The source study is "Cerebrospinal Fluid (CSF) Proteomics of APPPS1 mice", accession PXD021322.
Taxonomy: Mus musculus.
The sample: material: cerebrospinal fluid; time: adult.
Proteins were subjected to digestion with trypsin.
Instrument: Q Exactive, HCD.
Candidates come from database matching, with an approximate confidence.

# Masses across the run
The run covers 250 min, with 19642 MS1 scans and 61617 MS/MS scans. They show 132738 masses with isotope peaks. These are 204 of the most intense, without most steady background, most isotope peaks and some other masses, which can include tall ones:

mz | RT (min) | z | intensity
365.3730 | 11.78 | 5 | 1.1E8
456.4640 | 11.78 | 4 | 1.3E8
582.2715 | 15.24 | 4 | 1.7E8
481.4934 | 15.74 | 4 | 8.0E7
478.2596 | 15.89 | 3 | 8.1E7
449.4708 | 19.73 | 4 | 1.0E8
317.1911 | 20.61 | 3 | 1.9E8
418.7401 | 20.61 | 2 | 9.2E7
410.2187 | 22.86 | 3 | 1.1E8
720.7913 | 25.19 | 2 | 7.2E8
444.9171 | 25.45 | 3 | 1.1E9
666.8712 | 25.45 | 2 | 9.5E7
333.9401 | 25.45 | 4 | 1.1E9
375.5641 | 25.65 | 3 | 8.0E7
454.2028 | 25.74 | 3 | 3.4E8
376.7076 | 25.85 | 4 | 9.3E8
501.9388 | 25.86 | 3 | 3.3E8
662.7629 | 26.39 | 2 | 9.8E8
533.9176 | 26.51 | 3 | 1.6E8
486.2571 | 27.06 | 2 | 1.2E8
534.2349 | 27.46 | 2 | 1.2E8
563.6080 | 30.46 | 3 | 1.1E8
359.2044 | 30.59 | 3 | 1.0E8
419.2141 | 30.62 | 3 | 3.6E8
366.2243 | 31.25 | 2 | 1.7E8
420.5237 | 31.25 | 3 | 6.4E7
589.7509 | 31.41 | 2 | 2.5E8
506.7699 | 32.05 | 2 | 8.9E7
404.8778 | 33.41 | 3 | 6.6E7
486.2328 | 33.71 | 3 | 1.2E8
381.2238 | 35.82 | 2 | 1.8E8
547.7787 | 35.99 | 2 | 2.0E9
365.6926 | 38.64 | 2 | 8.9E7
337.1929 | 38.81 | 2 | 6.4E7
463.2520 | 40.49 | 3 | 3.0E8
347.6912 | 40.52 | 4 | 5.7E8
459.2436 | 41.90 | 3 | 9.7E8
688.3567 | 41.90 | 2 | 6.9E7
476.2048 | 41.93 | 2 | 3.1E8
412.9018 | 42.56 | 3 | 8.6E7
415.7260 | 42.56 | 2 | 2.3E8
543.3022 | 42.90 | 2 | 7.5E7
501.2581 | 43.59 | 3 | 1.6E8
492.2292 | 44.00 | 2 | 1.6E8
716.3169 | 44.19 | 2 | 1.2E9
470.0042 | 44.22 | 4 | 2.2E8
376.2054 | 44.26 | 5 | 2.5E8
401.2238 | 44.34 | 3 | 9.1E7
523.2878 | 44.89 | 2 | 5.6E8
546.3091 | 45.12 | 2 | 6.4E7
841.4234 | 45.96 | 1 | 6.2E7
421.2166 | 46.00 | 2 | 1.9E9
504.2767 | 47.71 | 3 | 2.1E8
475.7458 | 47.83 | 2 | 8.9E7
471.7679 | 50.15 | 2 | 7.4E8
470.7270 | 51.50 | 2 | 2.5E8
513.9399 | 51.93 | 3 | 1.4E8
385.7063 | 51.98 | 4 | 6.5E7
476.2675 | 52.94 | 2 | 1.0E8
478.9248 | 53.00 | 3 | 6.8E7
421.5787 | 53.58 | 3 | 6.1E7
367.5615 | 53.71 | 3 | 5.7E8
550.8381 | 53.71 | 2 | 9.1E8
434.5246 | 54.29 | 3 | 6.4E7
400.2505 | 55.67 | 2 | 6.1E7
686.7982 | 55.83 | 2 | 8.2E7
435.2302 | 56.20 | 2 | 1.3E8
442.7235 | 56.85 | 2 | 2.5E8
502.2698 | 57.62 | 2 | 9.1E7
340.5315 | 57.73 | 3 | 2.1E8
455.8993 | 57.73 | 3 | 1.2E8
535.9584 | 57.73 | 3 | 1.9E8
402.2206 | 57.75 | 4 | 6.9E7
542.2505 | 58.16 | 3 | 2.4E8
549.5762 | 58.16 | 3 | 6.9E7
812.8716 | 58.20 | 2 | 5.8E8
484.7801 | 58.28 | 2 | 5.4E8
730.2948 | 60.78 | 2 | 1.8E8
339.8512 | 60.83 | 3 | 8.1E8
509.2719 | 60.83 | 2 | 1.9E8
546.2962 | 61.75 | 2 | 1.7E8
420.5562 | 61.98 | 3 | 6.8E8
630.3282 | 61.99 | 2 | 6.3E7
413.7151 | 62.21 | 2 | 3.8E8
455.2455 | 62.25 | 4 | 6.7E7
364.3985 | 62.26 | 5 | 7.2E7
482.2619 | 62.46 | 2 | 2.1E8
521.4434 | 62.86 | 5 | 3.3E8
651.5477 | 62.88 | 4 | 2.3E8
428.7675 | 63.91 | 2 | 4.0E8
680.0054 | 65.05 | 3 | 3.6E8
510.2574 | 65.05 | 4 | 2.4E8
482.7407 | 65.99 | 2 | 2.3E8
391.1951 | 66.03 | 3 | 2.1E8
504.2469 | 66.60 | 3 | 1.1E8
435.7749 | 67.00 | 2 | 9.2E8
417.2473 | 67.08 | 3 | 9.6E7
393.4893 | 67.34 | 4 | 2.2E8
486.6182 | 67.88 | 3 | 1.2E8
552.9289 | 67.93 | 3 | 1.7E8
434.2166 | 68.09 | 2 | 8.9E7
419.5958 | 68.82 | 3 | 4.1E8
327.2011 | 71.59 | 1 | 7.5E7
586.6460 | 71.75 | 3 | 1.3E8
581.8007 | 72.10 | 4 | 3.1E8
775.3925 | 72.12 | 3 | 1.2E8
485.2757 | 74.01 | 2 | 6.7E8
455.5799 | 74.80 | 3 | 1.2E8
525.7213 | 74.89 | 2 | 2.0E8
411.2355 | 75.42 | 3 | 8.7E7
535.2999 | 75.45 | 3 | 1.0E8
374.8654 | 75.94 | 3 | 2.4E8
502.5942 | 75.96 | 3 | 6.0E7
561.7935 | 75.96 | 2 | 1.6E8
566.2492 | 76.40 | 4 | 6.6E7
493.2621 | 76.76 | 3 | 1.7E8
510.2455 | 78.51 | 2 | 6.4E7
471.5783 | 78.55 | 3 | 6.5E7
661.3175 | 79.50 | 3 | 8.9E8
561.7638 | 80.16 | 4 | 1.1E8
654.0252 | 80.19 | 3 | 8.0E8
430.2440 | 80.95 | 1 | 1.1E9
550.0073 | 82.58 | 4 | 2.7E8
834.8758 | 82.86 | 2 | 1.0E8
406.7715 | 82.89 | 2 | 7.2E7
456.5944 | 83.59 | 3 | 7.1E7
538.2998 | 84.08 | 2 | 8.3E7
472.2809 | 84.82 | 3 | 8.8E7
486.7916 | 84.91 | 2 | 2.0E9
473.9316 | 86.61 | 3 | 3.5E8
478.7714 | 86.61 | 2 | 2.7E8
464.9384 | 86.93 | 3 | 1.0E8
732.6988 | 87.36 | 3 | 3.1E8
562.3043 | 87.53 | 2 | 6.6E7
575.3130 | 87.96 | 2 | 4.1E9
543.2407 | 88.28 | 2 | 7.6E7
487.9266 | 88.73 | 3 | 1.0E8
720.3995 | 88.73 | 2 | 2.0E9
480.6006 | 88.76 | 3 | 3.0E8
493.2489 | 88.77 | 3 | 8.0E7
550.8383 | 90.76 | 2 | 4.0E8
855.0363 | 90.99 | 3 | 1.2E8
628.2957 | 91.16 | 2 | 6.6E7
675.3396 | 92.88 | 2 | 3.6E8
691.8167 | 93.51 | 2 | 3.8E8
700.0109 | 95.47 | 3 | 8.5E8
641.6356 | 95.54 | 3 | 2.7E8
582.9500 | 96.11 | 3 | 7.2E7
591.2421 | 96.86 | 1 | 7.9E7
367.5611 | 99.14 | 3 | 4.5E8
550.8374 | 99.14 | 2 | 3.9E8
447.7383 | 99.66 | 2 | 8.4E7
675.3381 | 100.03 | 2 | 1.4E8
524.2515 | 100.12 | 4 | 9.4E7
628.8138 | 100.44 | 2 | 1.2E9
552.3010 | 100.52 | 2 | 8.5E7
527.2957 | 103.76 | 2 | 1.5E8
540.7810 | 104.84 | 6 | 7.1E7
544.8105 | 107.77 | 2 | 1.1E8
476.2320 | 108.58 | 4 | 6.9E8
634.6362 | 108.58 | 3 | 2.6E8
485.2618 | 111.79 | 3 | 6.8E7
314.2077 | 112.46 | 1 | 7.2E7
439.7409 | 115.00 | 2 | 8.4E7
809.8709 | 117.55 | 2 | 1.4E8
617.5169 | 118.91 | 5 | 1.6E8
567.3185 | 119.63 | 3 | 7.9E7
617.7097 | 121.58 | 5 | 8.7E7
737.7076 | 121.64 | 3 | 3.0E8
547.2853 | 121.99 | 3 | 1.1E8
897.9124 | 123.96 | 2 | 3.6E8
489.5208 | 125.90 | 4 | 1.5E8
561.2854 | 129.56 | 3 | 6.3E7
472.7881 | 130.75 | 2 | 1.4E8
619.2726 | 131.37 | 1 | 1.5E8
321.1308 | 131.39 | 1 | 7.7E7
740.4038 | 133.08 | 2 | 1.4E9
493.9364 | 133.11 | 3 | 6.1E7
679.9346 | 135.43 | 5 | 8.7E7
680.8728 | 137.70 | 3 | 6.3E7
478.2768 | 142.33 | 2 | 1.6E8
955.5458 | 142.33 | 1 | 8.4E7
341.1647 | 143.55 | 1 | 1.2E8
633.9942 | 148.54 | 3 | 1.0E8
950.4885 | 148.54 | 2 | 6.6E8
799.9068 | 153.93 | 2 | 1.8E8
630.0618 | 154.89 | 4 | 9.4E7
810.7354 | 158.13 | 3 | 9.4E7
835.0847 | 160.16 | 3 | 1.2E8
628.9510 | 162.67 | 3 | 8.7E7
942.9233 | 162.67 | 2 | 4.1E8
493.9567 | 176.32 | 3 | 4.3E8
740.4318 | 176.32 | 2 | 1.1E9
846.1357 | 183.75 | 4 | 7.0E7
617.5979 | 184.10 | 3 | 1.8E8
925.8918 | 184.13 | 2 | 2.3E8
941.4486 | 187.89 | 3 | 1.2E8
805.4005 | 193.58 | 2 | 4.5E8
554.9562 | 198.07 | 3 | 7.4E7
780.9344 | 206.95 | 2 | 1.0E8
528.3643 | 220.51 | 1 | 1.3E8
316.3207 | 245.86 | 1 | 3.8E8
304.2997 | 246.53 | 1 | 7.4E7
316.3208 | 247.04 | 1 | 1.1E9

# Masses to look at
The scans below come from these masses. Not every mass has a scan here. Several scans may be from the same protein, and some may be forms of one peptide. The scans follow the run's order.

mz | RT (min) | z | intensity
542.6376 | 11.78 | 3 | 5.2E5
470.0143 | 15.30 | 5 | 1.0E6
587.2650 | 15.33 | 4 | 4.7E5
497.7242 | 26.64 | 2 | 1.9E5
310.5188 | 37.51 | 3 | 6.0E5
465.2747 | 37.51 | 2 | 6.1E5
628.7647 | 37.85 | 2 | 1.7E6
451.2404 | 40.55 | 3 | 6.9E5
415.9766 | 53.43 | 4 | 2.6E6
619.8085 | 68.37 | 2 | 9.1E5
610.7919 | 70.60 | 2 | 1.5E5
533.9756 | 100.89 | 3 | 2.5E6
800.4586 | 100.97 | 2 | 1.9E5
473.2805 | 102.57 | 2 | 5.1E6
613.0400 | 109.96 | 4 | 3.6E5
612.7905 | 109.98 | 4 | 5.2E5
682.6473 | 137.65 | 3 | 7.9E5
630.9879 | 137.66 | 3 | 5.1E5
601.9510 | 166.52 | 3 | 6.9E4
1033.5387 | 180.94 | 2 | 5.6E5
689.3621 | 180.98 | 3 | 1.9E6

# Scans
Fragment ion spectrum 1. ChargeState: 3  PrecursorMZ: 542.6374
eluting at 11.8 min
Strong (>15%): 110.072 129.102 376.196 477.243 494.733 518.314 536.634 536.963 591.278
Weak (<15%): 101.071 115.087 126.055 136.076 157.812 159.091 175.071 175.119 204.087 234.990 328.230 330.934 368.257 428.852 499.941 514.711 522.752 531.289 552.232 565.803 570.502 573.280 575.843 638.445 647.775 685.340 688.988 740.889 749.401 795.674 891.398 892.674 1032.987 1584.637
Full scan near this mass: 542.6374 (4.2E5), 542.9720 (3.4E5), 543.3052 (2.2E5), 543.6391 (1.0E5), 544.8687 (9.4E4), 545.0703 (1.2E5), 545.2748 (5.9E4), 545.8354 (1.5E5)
Assignment: not identified

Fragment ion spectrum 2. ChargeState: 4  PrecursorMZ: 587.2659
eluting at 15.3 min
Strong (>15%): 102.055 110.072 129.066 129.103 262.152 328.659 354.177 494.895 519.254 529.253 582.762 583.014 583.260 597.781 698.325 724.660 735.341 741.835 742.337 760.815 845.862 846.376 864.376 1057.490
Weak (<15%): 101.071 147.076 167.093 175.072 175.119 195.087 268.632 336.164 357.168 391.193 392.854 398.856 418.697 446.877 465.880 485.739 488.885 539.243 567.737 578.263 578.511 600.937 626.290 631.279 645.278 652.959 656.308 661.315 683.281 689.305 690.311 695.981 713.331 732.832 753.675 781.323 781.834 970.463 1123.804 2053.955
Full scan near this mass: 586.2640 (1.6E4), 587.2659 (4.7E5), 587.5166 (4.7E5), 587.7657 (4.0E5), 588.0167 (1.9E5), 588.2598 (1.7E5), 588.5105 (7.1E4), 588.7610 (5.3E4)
Assignment: SSSRGPYESGSGHSSGLGHQESR (confident, 99%)
Source protein: Hornerin (HRNR, Q86YZ3, Homo sapiens), a common contaminant
Interpreted peaks: y1 175.12, y2 262.15, y3 391.19, y4 519.25, y5 656.31, y5 2+ 328.66, y6 713.33, y6 2+ 357.17, y9 970.46, y9 2+ 485.74, y10 1057.49, y10 2+ 529.25, y11 2+ 597.78, y11 3+ 398.86, y12 2+ 626.29, y13 3+ 446.88, y14 2+ 698.33, y14 3+ 465.88, y15 2+ 741.84, y15 3+ 494.90, y22 3+ 753.68, b2 175.07, b7 735.34, b8 864.38, b13 2+ 645.28, b16 2+ 760.82, b18 2+ 845.86, b22 3+ 724.66, y14-H2O 2+ 689.31, y15-H2O 2+ 732.83, b8-H2O 846.38, b11-H2O 2+ 539.24, b12-H2O 2+ 567.74, a2 147.08, precursor-H2O 4+ 582.76, precursor-NH3 4+ 583.01, internal-GH-CO 167.09, internal-GH 195.09, imm Q 101.07, imm E 102.06, imm H 110.07, precursor-NH3 4+ iso1 583.26, y15 2+ iso1 742.34

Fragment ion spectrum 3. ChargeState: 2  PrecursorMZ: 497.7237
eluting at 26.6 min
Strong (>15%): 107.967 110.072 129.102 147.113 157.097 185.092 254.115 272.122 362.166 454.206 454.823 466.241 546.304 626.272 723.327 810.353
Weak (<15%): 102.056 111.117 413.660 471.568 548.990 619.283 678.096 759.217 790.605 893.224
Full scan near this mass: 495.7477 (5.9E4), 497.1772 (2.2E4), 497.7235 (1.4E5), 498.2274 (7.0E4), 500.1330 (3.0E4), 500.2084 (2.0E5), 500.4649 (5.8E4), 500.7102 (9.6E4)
Assignment: SPSPC(cam)AYGR (confident, 99%)
Source protein: Latent-transforming growth factor beta-binding protein 4 (Ltbp4, Q8K4G1)
Interpreted peaks: y4 466.24, y5 626.27, y6 723.33, y6 2+ 362.17, y7 810.35, y8 2+ 454.21, b2 185.09, b3 272.12, b3-H2O 254.12, a2 157.10

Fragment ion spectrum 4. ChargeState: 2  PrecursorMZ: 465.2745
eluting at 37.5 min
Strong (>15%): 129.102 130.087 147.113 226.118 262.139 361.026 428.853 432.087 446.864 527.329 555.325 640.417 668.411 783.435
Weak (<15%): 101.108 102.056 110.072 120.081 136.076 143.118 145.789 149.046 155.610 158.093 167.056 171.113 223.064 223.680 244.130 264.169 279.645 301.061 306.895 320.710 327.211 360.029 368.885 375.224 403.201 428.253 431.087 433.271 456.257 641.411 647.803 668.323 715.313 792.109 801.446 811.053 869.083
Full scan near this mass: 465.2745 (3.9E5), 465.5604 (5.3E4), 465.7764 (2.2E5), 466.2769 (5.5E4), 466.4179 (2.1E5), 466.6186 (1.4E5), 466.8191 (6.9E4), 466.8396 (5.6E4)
Assignment: GLREVIDK (confident, 99%)
Source protein: Phospholipid transfer protein (Pltp, P55065)
Interpreted peaks: y1 147.11, y2 262.14, y3 375.22, b2 171.11, b3 327.21, b4 456.26, b5 555.33, b6 668.41, b7 783.44, y1-H2O 129.10, y1-NH3 130.09, y2-H2O 244.13, y7-NH3 2+ 428.25, a2 143.12, a5 527.33, a6 640.42, imm K 101.11, imm E 102.06

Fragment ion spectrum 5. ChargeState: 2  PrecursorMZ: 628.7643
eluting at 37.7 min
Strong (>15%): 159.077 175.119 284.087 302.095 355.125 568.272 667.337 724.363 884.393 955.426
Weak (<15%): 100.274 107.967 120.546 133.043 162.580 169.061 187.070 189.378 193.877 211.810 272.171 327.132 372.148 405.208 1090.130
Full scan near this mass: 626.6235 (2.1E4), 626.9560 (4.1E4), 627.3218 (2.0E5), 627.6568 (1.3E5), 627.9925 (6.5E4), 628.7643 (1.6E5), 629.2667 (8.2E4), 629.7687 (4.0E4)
Assignment: EGDAC(cam)GVYTER (confident, 99%)
Source protein: Insulin-like growth factor-binding protein 3 (Igfbp3, P47878)
Interpreted peaks: y1 175.12, y3 405.21, y4 568.27, y5 667.34, y6 724.36, y7 884.39, y8 955.43, b2 187.07, b3 302.10, b2-H2O 169.06, b3-H2O 284.09, b4-H2O 355.13, a2 159.08, imm C(cam) 133.04

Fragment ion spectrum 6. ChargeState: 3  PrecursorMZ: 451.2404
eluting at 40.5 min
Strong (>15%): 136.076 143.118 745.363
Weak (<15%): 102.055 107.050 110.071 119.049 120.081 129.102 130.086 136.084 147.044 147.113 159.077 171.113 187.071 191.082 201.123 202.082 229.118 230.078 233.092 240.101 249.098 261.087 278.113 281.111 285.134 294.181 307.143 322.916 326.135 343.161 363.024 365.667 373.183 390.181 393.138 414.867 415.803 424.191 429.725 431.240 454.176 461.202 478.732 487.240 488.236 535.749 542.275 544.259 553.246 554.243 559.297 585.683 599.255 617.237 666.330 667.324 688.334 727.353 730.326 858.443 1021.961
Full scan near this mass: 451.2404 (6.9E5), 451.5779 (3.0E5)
Assignment: none found

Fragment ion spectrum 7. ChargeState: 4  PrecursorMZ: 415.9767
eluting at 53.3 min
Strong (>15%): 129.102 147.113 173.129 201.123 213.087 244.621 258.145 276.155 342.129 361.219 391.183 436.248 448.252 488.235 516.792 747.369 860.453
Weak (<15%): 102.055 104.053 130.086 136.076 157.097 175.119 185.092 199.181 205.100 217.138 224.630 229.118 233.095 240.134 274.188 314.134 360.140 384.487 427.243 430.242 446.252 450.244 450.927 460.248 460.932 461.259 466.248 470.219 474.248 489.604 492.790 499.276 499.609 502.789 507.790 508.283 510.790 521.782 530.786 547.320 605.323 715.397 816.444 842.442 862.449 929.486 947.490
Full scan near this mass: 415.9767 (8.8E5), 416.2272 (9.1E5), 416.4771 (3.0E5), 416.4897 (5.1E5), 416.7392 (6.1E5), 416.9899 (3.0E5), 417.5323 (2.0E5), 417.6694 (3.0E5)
Assignment: SIKEKETMIIPDEK (confident, 99%)
Source protein: Mimecan (Ogn, Q62000)
Interpreted peaks: y1 147.11, y2 276.16, y3 391.18, y4 488.24, y4 2+ 244.62, b2 201.12, b6 715.40, b7 816.44, b8 947.49, b8 2+ 474.25, b9 2+ 530.79, y1-H2O 129.10, y1-NH3 130.09, y2-H2O 258.15, b9-H2O 2+ 521.78, a2 173.13, internal-PD-CO 185.09, internal-TM-CO 205.10, internal-PD 213.09, internal-TM 233.10, internal-PDE 342.13, imm E 102.06, imm M 104.05

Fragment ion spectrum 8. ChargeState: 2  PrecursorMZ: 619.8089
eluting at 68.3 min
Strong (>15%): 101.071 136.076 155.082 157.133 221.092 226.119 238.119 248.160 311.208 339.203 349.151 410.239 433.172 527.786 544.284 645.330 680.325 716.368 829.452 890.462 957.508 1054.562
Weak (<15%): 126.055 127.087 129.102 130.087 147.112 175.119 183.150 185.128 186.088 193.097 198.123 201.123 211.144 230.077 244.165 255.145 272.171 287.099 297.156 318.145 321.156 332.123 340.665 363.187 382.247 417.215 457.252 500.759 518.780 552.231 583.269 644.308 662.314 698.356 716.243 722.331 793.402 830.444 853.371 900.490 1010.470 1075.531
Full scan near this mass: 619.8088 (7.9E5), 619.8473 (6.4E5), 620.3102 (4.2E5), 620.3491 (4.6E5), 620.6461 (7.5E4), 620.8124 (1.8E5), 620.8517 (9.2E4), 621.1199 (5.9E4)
Assignment: YGQPLPGYDTK (confident, 99%)
Source protein: Insulin-like growth factor-binding protein 3 (Igfbp3, P47878)
Interpreted peaks: y1 147.11, y2 248.16, y3 363.19, y5 583.27, y6 680.33, y6 2+ 340.67, y7 793.40, y8 890.46, y10 1075.53, b2 221.09, b3 349.15, y1-H2O 129.10, y1-NH3 130.09, y6-H2O 662.31, y9-H2O 2+ 500.76, b3-NH3 332.12, a2 193.10, a3 321.16, internal-PGY 318.15, internal-PGYD 433.17, imm Q 101.07, imm Y 136.08
Looks chimeric with: ALPGALATSGQPR, charge 2, m/z 619.85; its peaks: y1 175.12, b2 185.13, y2 272.17, b4 339.20, b5 410.24, y4 457.25, y5 544.28, y6 645.33, y7 716.37, y8 829.45, y9 900.49, y10 957.51, y11 1054.56

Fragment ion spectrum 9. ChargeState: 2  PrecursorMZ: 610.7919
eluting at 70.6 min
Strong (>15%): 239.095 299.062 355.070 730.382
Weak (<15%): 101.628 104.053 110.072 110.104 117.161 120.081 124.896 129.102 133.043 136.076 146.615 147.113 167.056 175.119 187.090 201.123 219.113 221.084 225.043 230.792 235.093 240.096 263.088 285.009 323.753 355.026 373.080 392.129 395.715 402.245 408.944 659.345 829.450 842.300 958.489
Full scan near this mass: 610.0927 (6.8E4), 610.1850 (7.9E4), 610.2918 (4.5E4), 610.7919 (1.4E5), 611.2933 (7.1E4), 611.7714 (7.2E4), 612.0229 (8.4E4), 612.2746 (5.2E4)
Assignment: MMEVAAADVQR (confident, 99%)
Source protein: Cytosolic non-specific dipeptidase (Cndp2, Q9D1A2)
Interpreted peaks: y1 175.12, y3 402.25, y6 659.35, y7 730.38, y8 829.45, y9 958.49, b2 263.09, b3 392.13, a2 235.09, imm M 104.05

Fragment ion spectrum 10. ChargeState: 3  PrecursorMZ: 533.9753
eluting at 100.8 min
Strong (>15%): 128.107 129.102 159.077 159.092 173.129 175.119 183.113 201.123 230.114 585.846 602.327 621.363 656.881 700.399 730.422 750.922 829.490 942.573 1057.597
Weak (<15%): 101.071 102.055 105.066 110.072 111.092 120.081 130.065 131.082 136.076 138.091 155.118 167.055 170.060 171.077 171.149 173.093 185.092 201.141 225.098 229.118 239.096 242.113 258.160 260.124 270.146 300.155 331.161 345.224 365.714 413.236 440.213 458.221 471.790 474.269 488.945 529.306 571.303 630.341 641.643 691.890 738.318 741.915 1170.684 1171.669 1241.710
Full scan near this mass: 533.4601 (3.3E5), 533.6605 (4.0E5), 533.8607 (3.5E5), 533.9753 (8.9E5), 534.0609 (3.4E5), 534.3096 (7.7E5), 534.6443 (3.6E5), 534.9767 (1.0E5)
Assignment: VTSAALDLVKQEGLR (confident, 99%)
Source protein: Phospholipid transfer protein (Pltp, P55065)
Interpreted peaks: y1 175.12, y3 345.22, y4 474.27, y5 602.33, y6 730.42, y6 2+ 365.71, y7 829.49, y8 942.57, y8 2+ 471.79, y9 1057.60, y9 2+ 529.31, y10 1170.68, y10 2+ 585.85, y11 1241.71, y11 2+ 621.36, y12 2+ 656.88, y13 2+ 700.40, y14 2+ 750.92, b2 201.12, y13-NH3 2+ 691.89, y14-H2O 2+ 741.92, b2-H2O 183.11, b3-H2O 270.15, a2 173.13, internal-SA-CO 131.08, internal-SA 159.08, internal-LD 229.12, internal-SAA 230.11, internal-TSA-H2O 242.11, internal-TSA 260.12, internal-ALD 300.16, internal-TSAA 331.16, internal-ALDL 413.24, imm Q 101.07, imm E 102.06

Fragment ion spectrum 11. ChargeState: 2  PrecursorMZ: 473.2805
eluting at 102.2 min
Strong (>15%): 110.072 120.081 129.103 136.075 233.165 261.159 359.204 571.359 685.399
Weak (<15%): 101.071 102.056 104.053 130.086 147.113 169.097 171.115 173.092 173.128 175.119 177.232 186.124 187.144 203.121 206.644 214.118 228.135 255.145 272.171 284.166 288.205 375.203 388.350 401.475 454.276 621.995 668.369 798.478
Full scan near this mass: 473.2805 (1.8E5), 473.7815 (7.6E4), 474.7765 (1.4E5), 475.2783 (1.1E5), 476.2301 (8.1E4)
Assignment: FLNVLSPR (confident, 99%)
Source protein: Insulin-like growth factor-binding protein 3 (Igfbp3, P47878)
Interpreted peaks: y1 175.12, y2 272.17, y3 359.20, y5 571.36, y6 685.40, y7 798.48, b2 261.16, b3 375.20, y2-NH3 255.15, y4-H2O 454.28, y4-NH3 2+ 228.14, y6-NH3 668.37, a2 233.17, internal-NV-CO 186.12, internal-NV 214.12, imm F 120.08

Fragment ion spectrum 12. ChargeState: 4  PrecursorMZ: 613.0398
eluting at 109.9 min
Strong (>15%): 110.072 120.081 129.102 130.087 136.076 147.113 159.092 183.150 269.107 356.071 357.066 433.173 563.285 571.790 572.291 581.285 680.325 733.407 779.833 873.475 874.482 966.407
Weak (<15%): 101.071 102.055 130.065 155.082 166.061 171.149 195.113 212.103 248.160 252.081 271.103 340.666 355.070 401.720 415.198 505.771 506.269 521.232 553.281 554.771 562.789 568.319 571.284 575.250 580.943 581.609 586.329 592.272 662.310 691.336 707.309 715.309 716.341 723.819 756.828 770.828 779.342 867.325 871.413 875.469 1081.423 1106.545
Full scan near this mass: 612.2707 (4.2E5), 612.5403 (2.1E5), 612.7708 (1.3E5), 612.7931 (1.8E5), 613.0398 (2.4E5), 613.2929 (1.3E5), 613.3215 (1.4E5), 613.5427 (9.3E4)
Assignment: RGFC(cam)WC(cam)VDKYGQPLPGYDTK isolated at M+2 (confident, 98%)
Source protein: Insulin-like growth factor-binding protein 3 (Igfbp3, P47878)
Interpreted peaks: y1 147.11, y2 248.16, y6 680.33, y6 2+ 340.67, y15 3+ 580.94, b4 521.23, b5 707.31, b7 966.41, b8 1081.42, b11 2+ 715.31, b12 2+ 779.34, y1-H2O 129.10, y1-NH3 130.09, y6-H2O 662.31, b12-NH3 2+ 770.83, internal-PGYD 433.17, imm Q 101.07, imm F 120.08, imm Y 136.08, imm W 159.09

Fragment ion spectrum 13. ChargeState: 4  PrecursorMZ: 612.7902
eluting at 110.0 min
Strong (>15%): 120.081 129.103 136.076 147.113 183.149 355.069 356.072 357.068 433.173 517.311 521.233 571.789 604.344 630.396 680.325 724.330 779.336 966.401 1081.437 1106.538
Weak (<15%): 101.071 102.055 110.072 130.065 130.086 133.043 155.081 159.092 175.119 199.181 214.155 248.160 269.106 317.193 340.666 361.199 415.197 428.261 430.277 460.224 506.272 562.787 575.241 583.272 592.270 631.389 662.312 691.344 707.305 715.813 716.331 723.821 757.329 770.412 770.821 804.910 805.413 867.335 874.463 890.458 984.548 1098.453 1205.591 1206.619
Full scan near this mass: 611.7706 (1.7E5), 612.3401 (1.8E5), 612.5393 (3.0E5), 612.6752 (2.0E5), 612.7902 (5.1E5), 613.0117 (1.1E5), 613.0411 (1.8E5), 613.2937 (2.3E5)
Assignment: RGFC(cam)WC(cam)VDKYGQPLPGYDTK isolated at M+1 (confident, 99%)
Source protein: Insulin-like growth factor-binding protein 3 (Igfbp3, P47878)
Interpreted peaks: y1 147.11, y2 248.16, y5 583.27, y6 680.33, y6 2+ 340.67, y8 890.46, b3 361.20, b4 521.23, b5 707.31, b6 867.34, b7 966.40, b8 1081.44, b12 2+ 779.34, y1-H2O 129.10, y1-NH3 130.09, y6-H2O 662.31, b12-NH3 2+ 770.82, internal-PGYD 433.17, imm Q 101.07, imm F 120.08, imm C(cam) 133.04, imm Y 136.08, imm W 159.09

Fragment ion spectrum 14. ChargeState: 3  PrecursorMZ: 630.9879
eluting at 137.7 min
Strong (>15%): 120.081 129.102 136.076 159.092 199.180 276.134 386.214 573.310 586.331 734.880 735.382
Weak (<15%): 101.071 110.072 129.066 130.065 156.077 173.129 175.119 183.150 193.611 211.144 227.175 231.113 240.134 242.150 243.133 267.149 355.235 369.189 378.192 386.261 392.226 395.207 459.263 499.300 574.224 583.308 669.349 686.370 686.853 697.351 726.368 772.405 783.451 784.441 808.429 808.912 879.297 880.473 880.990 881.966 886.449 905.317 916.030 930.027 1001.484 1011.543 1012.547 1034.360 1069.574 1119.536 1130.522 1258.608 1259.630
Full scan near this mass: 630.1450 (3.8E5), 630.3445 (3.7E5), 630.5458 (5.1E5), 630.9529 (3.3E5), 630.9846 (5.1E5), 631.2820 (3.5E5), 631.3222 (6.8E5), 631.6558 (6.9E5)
Assignment: GAFFPLKEDNWSLPNR (confident, 99%)
Source protein: Phospholipid transfer protein (Pltp, P55065)
Interpreted peaks: y1 175.12, y3 386.21, y3 2+ 193.61, y4 499.30, y5 586.33, y6 772.41, y7 886.45, y8 1001.48, y9 1130.52, y10 1258.61, y12 2+ 734.88, b2 129.07, b3 276.13, b10 1119.54, y3-NH3 369.19, y6-NH3 2+ 378.19, y12-NH3 2+ 726.37, a2 101.07, internal-PL-CO 183.15, internal-PL 211.14, internal-PLKED 583.31, internal-PLKEDN 697.35, imm F 120.08, imm W 159.09, y12 2+ iso1 735.38

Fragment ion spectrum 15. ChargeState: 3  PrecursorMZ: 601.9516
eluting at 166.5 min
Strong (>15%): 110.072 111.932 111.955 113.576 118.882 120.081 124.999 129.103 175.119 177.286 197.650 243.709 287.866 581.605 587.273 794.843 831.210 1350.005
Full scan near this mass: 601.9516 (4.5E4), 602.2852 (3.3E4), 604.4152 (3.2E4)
Assignment: none found

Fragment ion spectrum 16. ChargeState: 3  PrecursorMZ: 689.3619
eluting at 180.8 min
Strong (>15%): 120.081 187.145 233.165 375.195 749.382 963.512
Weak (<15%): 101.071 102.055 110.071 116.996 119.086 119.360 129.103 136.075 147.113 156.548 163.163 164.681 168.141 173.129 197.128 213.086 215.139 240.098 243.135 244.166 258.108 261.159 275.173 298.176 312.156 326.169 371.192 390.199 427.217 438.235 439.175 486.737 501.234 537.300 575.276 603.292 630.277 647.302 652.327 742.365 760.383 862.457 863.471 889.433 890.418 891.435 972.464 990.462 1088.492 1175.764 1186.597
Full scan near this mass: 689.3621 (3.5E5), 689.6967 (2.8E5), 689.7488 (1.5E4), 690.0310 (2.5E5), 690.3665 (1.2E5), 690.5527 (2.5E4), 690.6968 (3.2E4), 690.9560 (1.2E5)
Assignment: FLEQELETITIPDVYGAK (confident, 99%)
Source protein: Phospholipid transfer protein (Pltp, P55065)
Interpreted peaks: y1 147.11, y3 275.17, y4 438.24, y5 537.30, y6 652.33, y7 749.38, y7 2+ 375.20, y8 862.46, y9 963.51, b2 261.16, b3 390.20, b5 647.30, b6 760.38, b7 889.43, b8 990.46, y1-H2O 129.10, b4-NH3 501.23, b5-NH3 630.28, b6-H2O 742.37, b8-H2O 972.46, b10-H2O 1186.60, a2 233.17, internal-TI-CO 187.15, internal-TI-H2O 197.13, internal-PD 213.09, internal-TI 215.14, internal-EQ-H2O 240.10, internal-LE 243.14, internal-EQ 258.11, internal-PDV 312.16, internal-IPD 326.17, internal-LEQ 371.19, internal-TIPD 427.22, imm Q 101.07, imm E 102.06, imm F 120.08, imm Y 136.08

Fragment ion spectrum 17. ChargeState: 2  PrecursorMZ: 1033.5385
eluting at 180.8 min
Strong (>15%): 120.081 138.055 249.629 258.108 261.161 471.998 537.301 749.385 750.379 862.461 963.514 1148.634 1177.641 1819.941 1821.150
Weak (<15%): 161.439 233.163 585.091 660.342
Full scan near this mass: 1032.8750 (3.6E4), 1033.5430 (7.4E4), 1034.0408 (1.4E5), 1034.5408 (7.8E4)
The same neutral mass as scan 16, at another charge and at about the same time. Shared peaks include scan 16's b2, y5, y7, y8 and y9.
Assignment: FLEQELETITIPDVYGAK (probable, 90%)
Source protein: Phospholipid transfer protein (Pltp, P55065)
Interpreted peaks: y5 537.30, y7 749.39, y8 862.46, y9 963.51, y11 1177.64, b2 261.16, a2 233.16, internal-EQ 258.11, imm F 120.08

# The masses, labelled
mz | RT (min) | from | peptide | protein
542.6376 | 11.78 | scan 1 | unassigned | -
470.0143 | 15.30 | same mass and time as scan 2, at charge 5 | SSSRGPYESGSGHSSGLGHQESR | HRNR of Homo sapiens, a contaminant
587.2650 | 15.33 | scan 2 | SSSRGPYESGSGHSSGLGHQESR | HRNR of Homo sapiens, a contaminant
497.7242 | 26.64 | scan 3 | SPSPC(cam)AYGR | Ltbp4
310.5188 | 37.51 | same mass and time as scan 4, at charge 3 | GLREVIDK | Pltp
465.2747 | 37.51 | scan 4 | GLREVIDK | Pltp
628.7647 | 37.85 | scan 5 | EGDAC(cam)GVYTER | Igfbp3
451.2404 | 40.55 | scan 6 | unassigned | -
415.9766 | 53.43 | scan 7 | SIKEKETMIIPDEK | Ogn
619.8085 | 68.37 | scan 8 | YGQPLPGYDTK | Igfbp3
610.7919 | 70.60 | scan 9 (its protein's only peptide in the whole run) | MMEVAAADVQR | Cndp2 (rests on one peptide)
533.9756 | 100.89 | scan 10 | VTSAALDLVKQEGLR | Pltp
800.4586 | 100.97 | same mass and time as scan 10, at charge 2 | VTSAALDLVKQEGLR | Pltp
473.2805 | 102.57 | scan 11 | FLNVLSPR | Igfbp3
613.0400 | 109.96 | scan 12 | RGFC(cam)WC(cam)VDKYGQPLPGYDTK isolated at M+2 | Igfbp3
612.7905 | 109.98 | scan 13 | RGFC(cam)WC(cam)VDKYGQPLPGYDTK isolated at M+1 | Igfbp3
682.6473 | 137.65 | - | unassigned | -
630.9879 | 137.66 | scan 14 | GAFFPLKEDNWSLPNR | Pltp
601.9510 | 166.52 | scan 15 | unassigned | -
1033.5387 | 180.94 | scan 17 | FLEQELETITIPDVYGAK | Pltp
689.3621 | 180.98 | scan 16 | FLEQELETITIPDVYGAK | Pltp

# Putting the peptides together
- Scans 4, 10, 14, 16 and 17: 4 peptides of Phospholipid transfer protein (Pltp, P55065). These scans cover residues 26-58, 236-251 and 467-474 of its 493 residues.
- Scans 5, 8, 11, 12 and 13: 4 peptides of Insulin-like growth factor-binding protein 3 (Igfbp3, P47878). These scans cover residues 79-89, 227-234 and 260-279 of its 292 residues.